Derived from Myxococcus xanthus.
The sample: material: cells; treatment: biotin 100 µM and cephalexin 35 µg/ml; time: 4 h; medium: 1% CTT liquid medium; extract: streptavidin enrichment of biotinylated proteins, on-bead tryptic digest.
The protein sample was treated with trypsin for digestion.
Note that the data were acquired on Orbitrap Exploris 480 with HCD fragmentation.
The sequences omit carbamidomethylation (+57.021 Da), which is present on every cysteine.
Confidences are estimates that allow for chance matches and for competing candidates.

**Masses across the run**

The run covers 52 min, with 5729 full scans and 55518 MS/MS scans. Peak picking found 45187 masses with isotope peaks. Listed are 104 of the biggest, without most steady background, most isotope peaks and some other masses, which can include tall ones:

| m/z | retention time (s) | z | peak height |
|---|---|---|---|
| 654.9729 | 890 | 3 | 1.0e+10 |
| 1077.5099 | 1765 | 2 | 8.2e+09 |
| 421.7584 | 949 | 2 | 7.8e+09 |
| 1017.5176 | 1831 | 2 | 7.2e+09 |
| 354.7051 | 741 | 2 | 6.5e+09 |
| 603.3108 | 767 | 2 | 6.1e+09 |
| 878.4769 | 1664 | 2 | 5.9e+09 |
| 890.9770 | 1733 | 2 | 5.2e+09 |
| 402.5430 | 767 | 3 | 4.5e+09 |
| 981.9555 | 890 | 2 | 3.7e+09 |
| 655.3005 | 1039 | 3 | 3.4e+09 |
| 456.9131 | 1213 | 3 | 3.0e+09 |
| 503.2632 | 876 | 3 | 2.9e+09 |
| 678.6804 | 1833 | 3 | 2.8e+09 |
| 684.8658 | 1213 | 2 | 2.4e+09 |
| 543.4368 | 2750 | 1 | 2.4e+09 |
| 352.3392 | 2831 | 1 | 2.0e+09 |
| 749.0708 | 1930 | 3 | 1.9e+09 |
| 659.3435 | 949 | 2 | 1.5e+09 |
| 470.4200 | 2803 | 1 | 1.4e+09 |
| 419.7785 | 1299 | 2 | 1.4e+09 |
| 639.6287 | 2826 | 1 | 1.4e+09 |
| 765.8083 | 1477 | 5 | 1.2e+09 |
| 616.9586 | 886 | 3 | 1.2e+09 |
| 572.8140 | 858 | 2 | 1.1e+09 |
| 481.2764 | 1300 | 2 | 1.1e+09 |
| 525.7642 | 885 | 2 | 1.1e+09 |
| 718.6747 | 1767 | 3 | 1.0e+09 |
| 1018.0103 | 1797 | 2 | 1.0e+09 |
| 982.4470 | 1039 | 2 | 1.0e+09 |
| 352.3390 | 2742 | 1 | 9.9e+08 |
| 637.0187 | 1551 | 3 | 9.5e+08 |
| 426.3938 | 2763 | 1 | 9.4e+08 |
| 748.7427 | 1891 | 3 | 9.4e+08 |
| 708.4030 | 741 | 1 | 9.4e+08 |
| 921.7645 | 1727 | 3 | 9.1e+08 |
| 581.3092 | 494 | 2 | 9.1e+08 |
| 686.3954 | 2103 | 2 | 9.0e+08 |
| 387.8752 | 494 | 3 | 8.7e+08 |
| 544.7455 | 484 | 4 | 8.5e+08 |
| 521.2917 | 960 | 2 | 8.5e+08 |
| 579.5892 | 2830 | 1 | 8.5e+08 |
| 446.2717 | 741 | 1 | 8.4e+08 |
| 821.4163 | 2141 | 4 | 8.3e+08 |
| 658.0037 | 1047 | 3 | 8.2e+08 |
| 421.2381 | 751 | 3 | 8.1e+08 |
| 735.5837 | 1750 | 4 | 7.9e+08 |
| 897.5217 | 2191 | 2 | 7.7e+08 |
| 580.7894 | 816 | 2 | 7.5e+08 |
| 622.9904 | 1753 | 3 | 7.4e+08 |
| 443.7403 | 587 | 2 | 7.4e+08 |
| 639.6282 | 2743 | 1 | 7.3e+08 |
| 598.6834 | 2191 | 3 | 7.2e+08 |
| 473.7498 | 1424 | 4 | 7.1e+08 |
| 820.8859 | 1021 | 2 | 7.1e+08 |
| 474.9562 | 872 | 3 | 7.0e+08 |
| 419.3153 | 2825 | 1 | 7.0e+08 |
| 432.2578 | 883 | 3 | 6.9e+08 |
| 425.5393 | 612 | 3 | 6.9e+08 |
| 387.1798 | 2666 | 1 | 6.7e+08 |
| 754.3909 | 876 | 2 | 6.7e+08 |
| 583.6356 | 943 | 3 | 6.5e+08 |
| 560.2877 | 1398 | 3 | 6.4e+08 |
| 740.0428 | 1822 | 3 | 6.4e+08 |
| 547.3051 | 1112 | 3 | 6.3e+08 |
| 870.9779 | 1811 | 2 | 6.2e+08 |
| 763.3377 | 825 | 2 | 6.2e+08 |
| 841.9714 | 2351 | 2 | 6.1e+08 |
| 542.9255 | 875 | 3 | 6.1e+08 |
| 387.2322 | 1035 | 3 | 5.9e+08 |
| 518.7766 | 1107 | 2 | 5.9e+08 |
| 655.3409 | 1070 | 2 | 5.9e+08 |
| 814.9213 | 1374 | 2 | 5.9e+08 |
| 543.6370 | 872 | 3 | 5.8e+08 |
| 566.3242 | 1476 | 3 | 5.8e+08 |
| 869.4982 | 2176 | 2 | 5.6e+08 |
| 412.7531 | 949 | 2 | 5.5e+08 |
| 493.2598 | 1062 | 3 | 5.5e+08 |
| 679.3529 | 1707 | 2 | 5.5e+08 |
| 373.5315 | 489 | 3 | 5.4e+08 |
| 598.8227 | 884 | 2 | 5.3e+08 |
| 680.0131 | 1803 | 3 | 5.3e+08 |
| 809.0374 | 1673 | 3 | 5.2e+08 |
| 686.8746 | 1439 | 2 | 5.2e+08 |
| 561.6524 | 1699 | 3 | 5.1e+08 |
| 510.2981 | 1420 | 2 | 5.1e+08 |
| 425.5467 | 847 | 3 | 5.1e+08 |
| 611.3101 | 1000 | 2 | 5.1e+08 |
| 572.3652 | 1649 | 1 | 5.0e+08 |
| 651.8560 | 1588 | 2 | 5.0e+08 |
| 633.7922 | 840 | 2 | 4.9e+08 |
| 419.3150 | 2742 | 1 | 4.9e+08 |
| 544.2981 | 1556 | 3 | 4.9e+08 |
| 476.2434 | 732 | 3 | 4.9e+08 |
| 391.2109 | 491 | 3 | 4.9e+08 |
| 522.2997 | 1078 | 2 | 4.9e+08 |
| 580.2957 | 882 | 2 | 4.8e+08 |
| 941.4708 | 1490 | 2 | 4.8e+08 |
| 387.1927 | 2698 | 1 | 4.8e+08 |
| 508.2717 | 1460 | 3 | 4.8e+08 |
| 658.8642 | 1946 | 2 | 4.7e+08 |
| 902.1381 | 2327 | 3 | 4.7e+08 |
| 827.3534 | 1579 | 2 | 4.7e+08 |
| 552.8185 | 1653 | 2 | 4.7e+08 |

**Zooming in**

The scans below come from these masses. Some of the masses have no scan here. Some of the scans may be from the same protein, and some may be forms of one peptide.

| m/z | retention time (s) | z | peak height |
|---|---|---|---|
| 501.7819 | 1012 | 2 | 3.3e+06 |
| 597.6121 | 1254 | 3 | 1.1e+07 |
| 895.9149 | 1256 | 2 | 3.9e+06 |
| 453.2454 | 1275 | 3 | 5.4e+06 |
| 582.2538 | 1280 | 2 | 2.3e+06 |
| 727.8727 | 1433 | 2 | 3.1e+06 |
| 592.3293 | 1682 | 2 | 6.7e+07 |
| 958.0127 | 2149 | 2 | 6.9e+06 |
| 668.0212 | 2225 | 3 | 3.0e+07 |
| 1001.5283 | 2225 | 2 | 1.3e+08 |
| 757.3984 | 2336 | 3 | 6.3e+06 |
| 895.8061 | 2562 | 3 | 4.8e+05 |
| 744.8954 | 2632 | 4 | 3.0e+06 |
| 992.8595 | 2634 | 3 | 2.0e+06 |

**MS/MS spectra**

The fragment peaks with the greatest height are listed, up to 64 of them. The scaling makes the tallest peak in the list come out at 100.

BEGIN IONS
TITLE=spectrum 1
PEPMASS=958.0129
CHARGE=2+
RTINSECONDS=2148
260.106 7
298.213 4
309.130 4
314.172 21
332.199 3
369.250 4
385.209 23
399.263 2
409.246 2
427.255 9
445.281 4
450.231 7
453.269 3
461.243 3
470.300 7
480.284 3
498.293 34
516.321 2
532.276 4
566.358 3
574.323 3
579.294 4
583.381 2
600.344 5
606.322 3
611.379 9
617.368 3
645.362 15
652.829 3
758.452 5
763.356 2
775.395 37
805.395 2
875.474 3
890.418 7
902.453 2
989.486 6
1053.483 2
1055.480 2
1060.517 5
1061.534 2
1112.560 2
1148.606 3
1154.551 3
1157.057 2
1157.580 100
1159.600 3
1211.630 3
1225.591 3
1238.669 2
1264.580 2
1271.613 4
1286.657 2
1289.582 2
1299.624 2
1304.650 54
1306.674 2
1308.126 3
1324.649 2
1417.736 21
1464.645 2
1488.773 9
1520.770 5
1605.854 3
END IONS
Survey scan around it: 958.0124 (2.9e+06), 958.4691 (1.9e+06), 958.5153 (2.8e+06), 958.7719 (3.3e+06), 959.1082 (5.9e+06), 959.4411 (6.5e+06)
Putative IDs:
  IAELAIFPAVDPLDSTSR - near certain
Source protein: ATP synthase subunit beta (atpD, Q1CX36)
Fragment annotation:
- y4, 450.231
- y7, 775.395
- y8, 890.418
- y9, 989.486
- y11, 1157.580
- y11 2+, 579.294
- y12, 1304.650
- y12 2+, 652.829
- y13, 1417.736
- y14, 1488.773
- b3, 314.172
- b4, 427.255
- b5, 498.293
- b6, 611.379
- b7, 758.452
- b4-H2O, 409.246
- b5-H2O, 480.284
- a4, 399.263
- a5, 470.300
- a6, 583.381
- LAI internal, 298.213
- AIF internal, 332.199
- AELA internal, 385.209
- LAIF internal, 445.281

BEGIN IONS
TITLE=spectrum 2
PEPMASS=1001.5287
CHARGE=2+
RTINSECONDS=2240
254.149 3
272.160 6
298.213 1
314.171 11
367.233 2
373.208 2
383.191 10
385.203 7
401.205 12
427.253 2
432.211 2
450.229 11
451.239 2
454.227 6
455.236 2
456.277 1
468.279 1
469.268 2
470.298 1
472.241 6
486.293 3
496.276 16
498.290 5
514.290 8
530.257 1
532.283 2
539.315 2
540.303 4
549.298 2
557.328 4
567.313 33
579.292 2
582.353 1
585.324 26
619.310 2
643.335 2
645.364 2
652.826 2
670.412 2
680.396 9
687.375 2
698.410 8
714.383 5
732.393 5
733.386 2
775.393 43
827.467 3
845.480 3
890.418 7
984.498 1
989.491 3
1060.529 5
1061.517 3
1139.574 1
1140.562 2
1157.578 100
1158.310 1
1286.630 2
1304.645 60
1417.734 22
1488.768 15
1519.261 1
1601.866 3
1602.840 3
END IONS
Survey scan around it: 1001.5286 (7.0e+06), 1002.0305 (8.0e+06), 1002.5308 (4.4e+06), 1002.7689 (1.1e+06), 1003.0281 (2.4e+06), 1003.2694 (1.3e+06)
Against scan 1, this peptide measures about 87.03 Da heavier. The peaks in common include scan 1's y8, y9, y11, y11 2+, y12, y12 2+, y13 and y14. Moved by the same mass: scan 1's b3 to 401.205 (b4 here), b4 to 514.290 (b5 here), b5 to 585.324 (b6 here), b6 to 698.410 (b7 here), b7 to 845.480 (b8 here).
Putative IDs:
  SIAELAIFPAVDPLDSTSR - near certain
Source protein: ATP synthase subunit beta (atpD, Q1CX36)
Fragment annotation:
- y4, 450.229
- y7, 775.393
- y8, 890.418
- y9, 989.491
- y10, 1060.529
- y11, 1157.578
- y11 2+, 579.292
- y12, 1304.645
- y12 2+, 652.826
- y13, 1417.734
- y14, 1488.768
- y15, 1601.866
- b3, 272.160
- b4, 401.205
- b5, 514.290
- b6, 585.324
- b7, 698.410
- b8, 845.480
- y11-H2O, 1139.574
- y11-NH3, 1140.562
- y12-H2O, 1286.630
- b3-H2O, 254.149
- b4-H2O, 383.191
- b5-H2O, 496.276
- b6-H2O, 567.313
- b7-H2O, 680.396
- b8-H2O, 827.467
- a4, 373.208
- a5, 486.293
- a6, 557.328
- a7, 670.412
- LAI internal, 298.213
- IAE internal, 314.171
- IAEL internal, 427.253

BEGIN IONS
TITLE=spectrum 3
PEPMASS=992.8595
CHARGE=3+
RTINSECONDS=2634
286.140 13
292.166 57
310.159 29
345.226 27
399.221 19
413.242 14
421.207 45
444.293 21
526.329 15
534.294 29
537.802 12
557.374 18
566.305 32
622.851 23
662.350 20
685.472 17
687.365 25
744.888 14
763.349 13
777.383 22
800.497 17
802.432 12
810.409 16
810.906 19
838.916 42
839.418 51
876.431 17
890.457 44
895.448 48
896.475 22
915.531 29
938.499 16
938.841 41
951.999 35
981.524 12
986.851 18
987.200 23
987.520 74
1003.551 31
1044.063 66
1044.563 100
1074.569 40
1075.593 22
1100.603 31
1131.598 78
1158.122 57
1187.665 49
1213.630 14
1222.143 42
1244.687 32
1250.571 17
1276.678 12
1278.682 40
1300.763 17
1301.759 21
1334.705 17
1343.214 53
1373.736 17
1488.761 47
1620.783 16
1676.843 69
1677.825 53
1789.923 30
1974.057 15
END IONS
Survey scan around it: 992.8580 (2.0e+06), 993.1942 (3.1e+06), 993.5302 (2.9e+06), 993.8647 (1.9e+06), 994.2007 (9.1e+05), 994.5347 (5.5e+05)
Putative IDs:
  YKELQDIIAILGMDELSEDDKLVVAR - near certain
Source protein: ATP synthase subunit beta (atpD, Q1CX36)
Fragment annotation:
- y3, 345.226
- y4, 444.293
- y5, 557.374
- y6, 685.472
- y7, 800.497
- y8, 915.531
- y9, 1044.563
- y10, 1131.598
- y10 2+, 566.305
- y11, 1244.687
- y11 2+, 622.851
- y12, 1373.736
- y12 2+, 687.365
- y13, 1488.761
- y13 2+, 744.888
- y14 2+, 810.409
- y15, 1676.843
- y15 2+, 838.916
- y16, 1789.923
- y16 2+, 895.448
- y17 2+, 951.999
- y18, 1974.057
- y18 2+, 987.520
- y19 2+, 1044.063
- y20 2+, 1100.603
- y21 2+, 1158.122
- y22 2+, 1222.143
- y23 2+, 1278.682
- y24 2+, 1343.214
- b2, 292.166
- b3, 421.207
- b4, 534.294
- b5, 662.350
- b6, 777.383
- b7, 890.457
- b8, 1003.551
- b9, 1074.569
- b9 2+, 537.802
- b10, 1187.665
- b11, 1300.763
- b14 2+, 802.432
- y22-NH3 2+, 1213.630
- y24-NH3 2+, 1334.705
- parent-H2O 3+, 986.851
- parent-NH3 3+, 987.200
- DIIA internal, 413.242
- y14 2+ iso1, 810.906
- y15 2+ iso1, 839.418
- b11 iso1, 1301.759

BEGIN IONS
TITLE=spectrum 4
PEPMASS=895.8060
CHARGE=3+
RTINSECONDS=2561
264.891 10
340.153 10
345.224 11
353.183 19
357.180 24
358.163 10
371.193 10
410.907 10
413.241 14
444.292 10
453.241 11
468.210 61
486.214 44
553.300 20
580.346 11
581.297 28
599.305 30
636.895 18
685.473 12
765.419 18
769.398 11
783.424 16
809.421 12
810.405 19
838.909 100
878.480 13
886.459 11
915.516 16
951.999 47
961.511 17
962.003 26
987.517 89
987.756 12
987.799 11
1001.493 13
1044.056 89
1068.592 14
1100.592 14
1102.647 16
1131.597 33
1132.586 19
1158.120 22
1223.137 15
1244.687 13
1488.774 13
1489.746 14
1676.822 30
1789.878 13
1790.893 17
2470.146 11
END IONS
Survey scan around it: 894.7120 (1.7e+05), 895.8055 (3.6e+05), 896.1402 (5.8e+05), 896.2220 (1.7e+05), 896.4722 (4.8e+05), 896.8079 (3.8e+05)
Against scan 3, this peptide measures about 291.16 Da lighter. Recurring here: scan 3's y14 2+, y15, y15 2+, y17 2+, y18 2+, y19 2+, y20 2+ and y21 2+. Moved by the same mass: that scan's b5 to 371.193 (b3 here), b6 to 486.214 (b4 here), b7 to 599.305 (b5 here), b9 to 783.424 (b7 here).
Putative IDs:
  ELQDIIAILGMDELSEDDKLVVAR - near certain
Source protein: ATP synthase subunit beta (atpD, Q1CX36)
Fragment annotation:
- y3, 345.224
- y4, 444.292
- y6, 685.473
- y8, 915.516
- y10, 1131.597
- y11, 1244.687
- y13, 1488.774
- y14 2+, 810.405
- y15, 1676.822
- y15 2+, 838.909
- y16, 1789.878
- y17 2+, 951.999
- y18 2+, 987.517
- y19 2+, 1044.056
- y20 2+, 1100.592
- y21 2+, 1158.120
- b3, 371.193
- b4, 486.214
- b5, 599.305
- b7, 783.424
- y16-H2O 2+, 886.459
- b3-H2O, 353.183
- b4-H2O, 468.210
- b5-H2O, 581.297
- b7-H2O, 765.419
- DEL-H2O internal, 340.153
- DEL internal, 358.163
- DIIA internal, 413.241
- y16 iso1, 1790.893

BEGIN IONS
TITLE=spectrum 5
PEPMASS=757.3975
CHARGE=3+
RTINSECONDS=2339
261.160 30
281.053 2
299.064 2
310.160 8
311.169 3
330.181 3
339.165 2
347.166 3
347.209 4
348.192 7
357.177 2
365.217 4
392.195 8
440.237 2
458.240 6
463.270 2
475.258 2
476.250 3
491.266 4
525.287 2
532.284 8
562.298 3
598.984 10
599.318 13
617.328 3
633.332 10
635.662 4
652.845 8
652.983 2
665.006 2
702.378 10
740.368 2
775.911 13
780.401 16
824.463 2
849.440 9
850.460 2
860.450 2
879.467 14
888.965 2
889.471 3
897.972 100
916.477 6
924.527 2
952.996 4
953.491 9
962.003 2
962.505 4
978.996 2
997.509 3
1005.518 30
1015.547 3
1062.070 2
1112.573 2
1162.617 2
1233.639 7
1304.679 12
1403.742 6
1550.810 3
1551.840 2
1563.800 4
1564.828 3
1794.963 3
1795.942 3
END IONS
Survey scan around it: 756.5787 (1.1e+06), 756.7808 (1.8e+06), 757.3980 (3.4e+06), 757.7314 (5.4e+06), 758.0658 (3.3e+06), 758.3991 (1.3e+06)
Putative IDs:
  FLSQPFFVAK[Biotin]VFTGKDGR - very likely
Source protein: ATP synthase subunit beta (atpD, Q1CX36)
Fragment annotation:
- y3, 347.166
- y4, 475.258
- y5, 532.284
- y6, 633.332
- y7, 780.401
- y8, 879.467
- y8 2+, 440.237
- y9, 1233.639
- y9 2+, 617.328
- y10, 1304.679
- y10 2+, 652.845
- y11, 1403.742
- y11 2+, 702.378
- y12, 1550.810
- y12 2+, 775.911
- y13 2+, 849.440
- y14 2+, 897.972
- y15 2+, 962.003
- y16 2+, 1005.518
- y17 2+, 1062.070
- b2, 261.160
- b3, 348.192
- b4, 476.250
- b14, 1795.942
- b15 2+, 962.505
- y14-H2O 2+, 888.965
- y15-H2O 2+, 952.996
- b3-H2O, 330.181
- b4-H2O, 458.240
- b14-H2O 2+, 889.471
- PFF internal, 392.195
- PFFV internal, 491.266
- VAK[Biotin] internal, 525.287
- PFFVA internal, 562.298
- PFFVAK[Biotin] internal, 916.477
- y15-H2O 2+ iso1, 953.491

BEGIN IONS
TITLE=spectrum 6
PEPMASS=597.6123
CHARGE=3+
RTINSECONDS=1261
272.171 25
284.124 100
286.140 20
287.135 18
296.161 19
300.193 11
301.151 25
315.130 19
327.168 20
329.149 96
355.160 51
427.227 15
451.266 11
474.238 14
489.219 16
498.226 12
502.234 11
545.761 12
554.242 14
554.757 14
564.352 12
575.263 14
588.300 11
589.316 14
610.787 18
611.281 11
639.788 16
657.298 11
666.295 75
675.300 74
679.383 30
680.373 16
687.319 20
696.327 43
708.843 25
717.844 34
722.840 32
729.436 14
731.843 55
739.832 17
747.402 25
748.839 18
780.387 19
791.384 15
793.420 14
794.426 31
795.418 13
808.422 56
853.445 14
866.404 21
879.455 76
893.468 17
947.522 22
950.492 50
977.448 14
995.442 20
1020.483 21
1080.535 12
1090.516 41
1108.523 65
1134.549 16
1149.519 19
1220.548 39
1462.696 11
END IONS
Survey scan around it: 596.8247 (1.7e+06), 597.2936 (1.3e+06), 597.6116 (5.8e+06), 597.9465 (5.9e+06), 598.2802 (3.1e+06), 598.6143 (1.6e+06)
Putative IDs:
  EIAEGKHDDIPEGAFY - likely
Source protein: ATP synthase subunit beta (atpD, Q1CX36), if the peptide is right
Fragment annotation:
- y2, 329.149
- b9, 995.442
- b9 2+, 498.226
- b10, 1108.523
- b10 2+, 554.757
- b13 2+, 696.327
- b14, 1462.696
- b14 2+, 731.843
- y12-NH3 2+, 666.295
- b3-H2O, 296.161
- b9-H2O, 977.448
- b9-H2O 2+, 489.219
- b10-H2O, 1090.516
- b10-H2O 2+, 545.761
- b13-H2O 2+, 687.319
- b14-H2O 2+, 722.840
- a10, 1080.535
- PEG internal, 284.124
- PEGA internal, 355.160

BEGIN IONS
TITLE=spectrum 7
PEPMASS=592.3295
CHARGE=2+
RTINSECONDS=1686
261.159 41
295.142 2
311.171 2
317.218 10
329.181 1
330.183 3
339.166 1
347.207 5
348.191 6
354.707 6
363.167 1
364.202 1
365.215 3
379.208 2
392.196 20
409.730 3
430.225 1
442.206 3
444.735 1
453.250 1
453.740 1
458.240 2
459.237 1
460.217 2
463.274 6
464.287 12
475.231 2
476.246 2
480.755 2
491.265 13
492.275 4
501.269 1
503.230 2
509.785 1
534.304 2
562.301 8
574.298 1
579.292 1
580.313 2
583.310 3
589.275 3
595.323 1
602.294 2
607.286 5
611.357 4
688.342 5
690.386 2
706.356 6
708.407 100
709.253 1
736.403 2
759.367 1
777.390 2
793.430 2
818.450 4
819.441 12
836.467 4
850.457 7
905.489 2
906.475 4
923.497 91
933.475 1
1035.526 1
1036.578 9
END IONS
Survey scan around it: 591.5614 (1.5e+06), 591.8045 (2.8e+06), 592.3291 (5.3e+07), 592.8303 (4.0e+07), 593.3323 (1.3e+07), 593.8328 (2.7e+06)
Compared with scan 5, the neutral mass is about 1086.53 Da lighter. The peaks in common include that scan's b2, b3 and b4. Moved by the same mass, divided by the ion's charge: scan 5's y11 to 317.218 (y3 here), y12 to 464.287 (y4 here), y14 2+ to 354.707 (y6 2+ here).
Putative IDs:
  FLSQPFFVAK - near certain
Source protein: ATP synthase subunit beta (atpD, Q1CX36)
Fragment annotation:
- y3, 317.218
- y4, 464.287
- y5, 611.357
- y6, 708.407
- y6 2+, 354.707
- y7, 836.467
- y8, 923.497
- y9, 1036.578
- b2, 261.159
- b3, 348.191
- b4, 476.246
- y7-NH3, 819.441
- y8-H2O, 905.489
- y8-NH3, 906.475
- y8-H2O 2+, 453.250
- y8-NH3 2+, 453.740
- y9-H2O 2+, 509.785
- b3-H2O, 330.183
- b4-H2O, 458.240
- FF internal, 295.142
- LSQ-H2O internal, 311.171
- LSQ internal, 329.181
- PFF internal, 392.196
- SQPF internal, 460.217
- PFFV internal, 491.265
- PFFVA internal, 562.301

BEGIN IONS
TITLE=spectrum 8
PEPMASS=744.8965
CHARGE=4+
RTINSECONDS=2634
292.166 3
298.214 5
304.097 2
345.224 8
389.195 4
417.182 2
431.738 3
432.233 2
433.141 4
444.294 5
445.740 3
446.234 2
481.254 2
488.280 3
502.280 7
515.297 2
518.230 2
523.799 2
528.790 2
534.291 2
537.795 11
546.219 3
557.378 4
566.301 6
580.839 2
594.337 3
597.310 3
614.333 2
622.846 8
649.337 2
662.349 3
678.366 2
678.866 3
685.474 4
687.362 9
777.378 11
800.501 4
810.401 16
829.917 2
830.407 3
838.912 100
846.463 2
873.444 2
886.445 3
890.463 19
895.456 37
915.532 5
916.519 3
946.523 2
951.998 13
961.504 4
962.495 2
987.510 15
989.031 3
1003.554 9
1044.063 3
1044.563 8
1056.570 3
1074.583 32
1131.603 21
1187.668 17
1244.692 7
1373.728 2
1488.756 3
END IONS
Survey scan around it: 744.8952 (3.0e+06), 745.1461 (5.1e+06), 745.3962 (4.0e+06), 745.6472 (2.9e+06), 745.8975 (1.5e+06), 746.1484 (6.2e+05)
Same neutral mass as scan 3, in a different charge state and at about the same time. Recurring here: that scan's y12 2+, y13, y14 2+, y15 2+, y16 2+, y17 2+, y18 2+ and y19 2+.
Putative IDs:
  YKELQDIIAILGMDELSEDDKLVVAR - near certain
Source protein: ATP synthase subunit beta (atpD, Q1CX36)
Fragment annotation:
- y3, 345.224
- y4, 444.294
- y5, 557.378
- y6, 685.474
- y7, 800.501
- y8, 915.532
- y9, 1044.563
- y10, 1131.603
- y10 2+, 566.301
- y11, 1244.692
- y11 2+, 622.846
- y12, 1373.728
- y12 2+, 687.362
- y13, 1488.756
- y14 2+, 810.401
- y15 2+, 838.912
- y16 2+, 895.456
- y16 3+, 597.310
- y17 2+, 951.998
- y18 2+, 987.510
- y19 2+, 1044.063
- b2, 292.166
- b4, 534.291
- b5, 662.349
- b6, 777.378
- b6 2+, 389.195
- b7, 890.463
- b7 2+, 445.740
- b8, 1003.554
- b8 2+, 502.280
- b9, 1074.583
- b9 2+, 537.795
- b10, 1187.668
- b10 2+, 594.337
- y11-NH3 2+, 614.333
- y12-H2O 2+, 678.366
- y15-H2O 2+, 829.917
- y15-NH3 2+, 830.407
- y16-H2O 2+, 886.445
- b7-NH3, 873.444
- b9-H2O, 1056.570
- b9-H2O 2+, 528.790
- IIA internal, 298.214
- GMD internal, 304.097
- LGMD internal, 417.182
- GMDE internal, 433.141
- y12-H2O 2+ iso1, 678.866

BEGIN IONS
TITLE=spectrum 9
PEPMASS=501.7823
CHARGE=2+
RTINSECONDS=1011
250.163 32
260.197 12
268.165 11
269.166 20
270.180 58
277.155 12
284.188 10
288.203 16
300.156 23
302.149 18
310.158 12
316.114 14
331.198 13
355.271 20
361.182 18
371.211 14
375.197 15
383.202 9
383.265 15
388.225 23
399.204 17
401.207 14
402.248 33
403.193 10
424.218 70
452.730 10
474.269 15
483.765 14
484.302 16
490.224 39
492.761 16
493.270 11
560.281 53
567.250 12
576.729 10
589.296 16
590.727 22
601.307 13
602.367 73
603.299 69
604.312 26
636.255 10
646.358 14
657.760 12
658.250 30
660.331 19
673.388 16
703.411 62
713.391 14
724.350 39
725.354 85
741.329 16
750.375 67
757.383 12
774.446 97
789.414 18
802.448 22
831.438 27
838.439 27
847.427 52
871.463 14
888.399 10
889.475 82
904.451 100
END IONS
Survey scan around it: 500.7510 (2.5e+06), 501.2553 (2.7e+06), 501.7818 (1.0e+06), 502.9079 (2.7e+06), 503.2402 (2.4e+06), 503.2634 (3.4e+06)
Putative IDs:
  LDATTVLNR - near certain
Source protein: ATP synthase subunit beta (atpD, Q1CX36)
Fragment annotation:
- y3, 402.248
- y5, 602.367
- y6, 703.411
- y7, 774.446
- y8, 889.475
- b3, 300.156
- b4, 401.207
- b6, 601.307
- y8-H2O, 871.463
- parent-NH3 2+, 493.270

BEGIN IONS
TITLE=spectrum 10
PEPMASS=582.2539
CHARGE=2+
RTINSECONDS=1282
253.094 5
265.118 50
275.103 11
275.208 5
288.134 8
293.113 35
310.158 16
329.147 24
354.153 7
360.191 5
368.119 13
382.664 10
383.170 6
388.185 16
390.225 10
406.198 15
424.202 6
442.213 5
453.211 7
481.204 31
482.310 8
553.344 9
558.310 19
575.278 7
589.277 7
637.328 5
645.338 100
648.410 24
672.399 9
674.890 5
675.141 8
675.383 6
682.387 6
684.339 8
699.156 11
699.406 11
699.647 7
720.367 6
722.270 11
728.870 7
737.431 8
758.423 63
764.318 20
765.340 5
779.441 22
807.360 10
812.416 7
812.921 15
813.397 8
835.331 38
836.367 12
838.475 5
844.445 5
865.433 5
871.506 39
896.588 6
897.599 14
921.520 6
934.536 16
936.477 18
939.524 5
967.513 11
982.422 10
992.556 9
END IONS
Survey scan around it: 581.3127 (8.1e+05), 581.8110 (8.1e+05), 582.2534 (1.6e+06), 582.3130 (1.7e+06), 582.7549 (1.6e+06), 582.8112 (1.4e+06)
Putative IDs:
  HDDIPEGAFY - very likely
Source protein: ATP synthase subunit beta (atpD, Q1CX36)
Fragment annotation:
- y2, 329.147
- b2, 253.094
- b3, 368.119
- b4, 481.204
- b6 2+, 354.153
- b7, 764.318
- b7 2+, 382.664
- b9, 982.422
- a4, 453.211

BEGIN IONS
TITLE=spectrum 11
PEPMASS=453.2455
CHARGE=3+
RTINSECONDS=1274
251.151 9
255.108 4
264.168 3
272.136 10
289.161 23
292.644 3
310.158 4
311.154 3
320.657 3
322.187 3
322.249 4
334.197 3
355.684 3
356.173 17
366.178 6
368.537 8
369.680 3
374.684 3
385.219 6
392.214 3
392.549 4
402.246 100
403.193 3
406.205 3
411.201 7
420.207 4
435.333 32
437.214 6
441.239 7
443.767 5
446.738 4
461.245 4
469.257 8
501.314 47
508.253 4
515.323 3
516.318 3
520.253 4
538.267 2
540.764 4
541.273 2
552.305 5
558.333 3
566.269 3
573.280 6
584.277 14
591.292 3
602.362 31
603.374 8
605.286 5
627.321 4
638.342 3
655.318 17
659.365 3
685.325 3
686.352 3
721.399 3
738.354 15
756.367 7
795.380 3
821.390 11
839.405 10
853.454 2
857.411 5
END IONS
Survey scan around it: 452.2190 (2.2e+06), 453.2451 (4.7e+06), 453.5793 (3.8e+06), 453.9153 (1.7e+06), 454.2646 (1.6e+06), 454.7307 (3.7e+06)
Relative to scan 9, this peptide measures about 355.16 Da heavier. Recurring here: scan 9's y3 and y5. Moved by the same mass: scan 9's b3 to 655.318 (b6 here), b4 to 756.367 (b7 here).
Putative IDs:
  FAHLDATTVLNR - near certain
Source protein: ATP synthase subunit beta (atpD, Q1CX36)
Fragment annotation:
- y2, 289.161
- y3, 402.246
- y4, 501.314
- y5, 602.362
- b3, 356.173
- b4, 469.257
- b5, 584.277
- b5 2+, 292.644
- b6, 655.318
- b7, 756.367
- b8, 857.411
- y2-NH3, 272.136
- y3-NH3, 385.219
- b5-H2O, 566.269
- b7-H2O, 738.354
- b7-H2O 2+, 369.680
- b8-H2O, 839.405
- b8-H2O 2+, 420.207
- a6, 627.321
- HL internal, 251.151
- AHL internal, 322.187
- HLD internal, 366.178
- AHLD internal, 437.214

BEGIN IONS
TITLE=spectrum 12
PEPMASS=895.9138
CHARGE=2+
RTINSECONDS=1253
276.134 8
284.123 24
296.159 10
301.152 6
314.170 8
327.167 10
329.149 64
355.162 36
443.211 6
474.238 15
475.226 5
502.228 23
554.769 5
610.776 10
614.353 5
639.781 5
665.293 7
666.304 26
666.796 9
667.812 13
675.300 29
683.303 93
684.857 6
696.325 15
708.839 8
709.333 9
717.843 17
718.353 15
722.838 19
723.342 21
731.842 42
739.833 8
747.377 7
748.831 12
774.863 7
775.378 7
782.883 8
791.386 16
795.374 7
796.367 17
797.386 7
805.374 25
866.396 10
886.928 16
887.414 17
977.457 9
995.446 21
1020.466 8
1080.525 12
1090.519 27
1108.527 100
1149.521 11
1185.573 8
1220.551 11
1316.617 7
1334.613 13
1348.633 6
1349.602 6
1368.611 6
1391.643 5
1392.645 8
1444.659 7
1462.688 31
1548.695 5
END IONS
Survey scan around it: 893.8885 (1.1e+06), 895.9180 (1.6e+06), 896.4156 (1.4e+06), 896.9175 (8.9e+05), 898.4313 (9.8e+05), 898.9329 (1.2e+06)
Against scan 10, the neutral mass is about 627.32 Da heavier. The peaks in common include that scan's y2. Shifted by that mass, divided by the ion's charge: scan 10's b3 to 995.446 (b9 here), b4 to 1108.527 (b10 here), b6 2+ to 667.812 (b12 2+ here), b7 to 1391.643 (b13 here), b7 2+ to 696.325 (b13 2+ here).
Putative IDs:
  EIAEGKHDDIPEGAFY - near certain
Source protein: ATP synthase subunit beta (atpD, Q1CX36)
Fragment annotation:
- y2, 329.149
- y6, 683.303
- y12, 1348.633
- y14, 1548.695
- y14 2+, 774.863
- b3, 314.170
- b4, 443.211
- b9, 995.446
- b10, 1108.527
- b10 2+, 554.769
- b12, 1334.613
- b12 2+, 667.812
- b13, 1391.643
- b13 2+, 696.325
- b14, 1462.688
- b14 2+, 731.842
- b15 2+, 805.374
- y6-H2O, 665.293
- y12-NH3 2+, 666.304
- b3-H2O, 296.159
- b7-H2O, 747.377
- b10-H2O, 1090.519
- b12-H2O, 1316.617
- b14-H2O, 1444.659
- b14-H2O 2+, 722.838
- b14-NH3 2+, 723.342
- b15-H2O 2+, 796.367
- a10, 1080.525
- parent-NH3 2+, 887.414
- GAF internal, 276.134
- PEG internal, 284.123
- PEGA internal, 355.162
- PEGAF internal, 502.228
- b13 iso1, 1392.645

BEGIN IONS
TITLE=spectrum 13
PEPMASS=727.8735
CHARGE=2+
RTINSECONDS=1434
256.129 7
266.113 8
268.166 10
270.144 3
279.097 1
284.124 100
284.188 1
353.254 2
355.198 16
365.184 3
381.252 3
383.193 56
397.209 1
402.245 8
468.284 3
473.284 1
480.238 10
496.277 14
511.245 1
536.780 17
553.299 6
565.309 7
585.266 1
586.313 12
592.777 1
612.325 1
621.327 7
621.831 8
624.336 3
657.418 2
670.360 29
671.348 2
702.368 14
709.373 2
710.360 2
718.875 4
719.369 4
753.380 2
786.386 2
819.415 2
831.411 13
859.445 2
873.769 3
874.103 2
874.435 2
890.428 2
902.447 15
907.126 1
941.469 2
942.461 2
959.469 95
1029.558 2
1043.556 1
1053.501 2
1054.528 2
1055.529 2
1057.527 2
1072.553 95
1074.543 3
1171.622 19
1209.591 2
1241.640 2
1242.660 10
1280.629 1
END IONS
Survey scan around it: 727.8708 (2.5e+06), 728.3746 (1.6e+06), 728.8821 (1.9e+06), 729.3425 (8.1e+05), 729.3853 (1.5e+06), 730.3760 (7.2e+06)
Putative IDs:
  DPAVIGAEHYGVAR - near certain
Source protein: ATP synthase subunit beta (atpD, Q1CX36)
Fragment annotation:
- y4, 402.245
- y5, 565.309
- y6, 702.368
- y7, 831.411
- y8, 902.447
- y9, 959.469
- y9 2+, 480.238
- y10, 1072.553
- y10 2+, 536.780
- y11, 1171.622
- y11 2+, 586.313
- y12, 1242.660
- y12 2+, 621.831
- y13 2+, 670.360
- b3, 284.124
- b4, 383.193
- b5, 496.277
- b6, 553.299
- b7, 624.336
- b8, 753.380
- b10, 1053.501
- b12, 1209.591
- b13, 1280.629
- y10-NH3, 1055.529
- b3-H2O, 266.113
- b4-H2O, 365.184
- a3, 256.129
- a4, 355.198
- a5, 468.284
- parent-H2O 2+, 718.875
- PAV internal, 268.166
- PAVI internal, 381.252

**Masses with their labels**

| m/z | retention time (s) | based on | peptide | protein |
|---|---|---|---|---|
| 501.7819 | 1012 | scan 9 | LDATTVLNR | atpD |
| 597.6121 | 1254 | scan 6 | EIAEGKHDDIPEGAFY (uncertain) | atpD, if the peptide is right |
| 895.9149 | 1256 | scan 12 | EIAEGKHDDIPEGAFY | atpD |
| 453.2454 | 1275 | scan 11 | FAHLDATTVLNR | atpD |
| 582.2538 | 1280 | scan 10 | HDDIPEGAFY | atpD |
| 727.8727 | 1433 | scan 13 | DPAVIGAEHYGVAR | atpD |
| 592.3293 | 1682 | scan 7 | FLSQPFFVAK | atpD |
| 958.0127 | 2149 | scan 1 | IAELAIFPAVDPLDSTSR | atpD |
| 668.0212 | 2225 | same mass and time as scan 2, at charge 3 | SIAELAIFPAVDPLDSTSR | atpD |
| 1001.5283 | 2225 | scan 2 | SIAELAIFPAVDPLDSTSR | atpD |
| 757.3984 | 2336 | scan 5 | FLSQPFFVAK[Biotin]VFTGKDGR | atpD |
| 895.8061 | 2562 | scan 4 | ELQDIIAILGMDELSEDDKLVVAR | atpD |
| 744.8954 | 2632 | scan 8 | YKELQDIIAILGMDELSEDDKLVVAR | atpD |
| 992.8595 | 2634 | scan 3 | YKELQDIIAILGMDELSEDDKLVVAR | atpD |

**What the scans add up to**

- Scans 1, 2, 3, 4, 5, 7, 8, 9, 10, 11, 12 and 13: 11 peptides of ATP synthase subunit beta (atpD, Q1CX36). These scans cover residues 331-361, 364-377, 386-411, 418-435 and 448-463 of its 481 residues. Scan 6 may belong here too.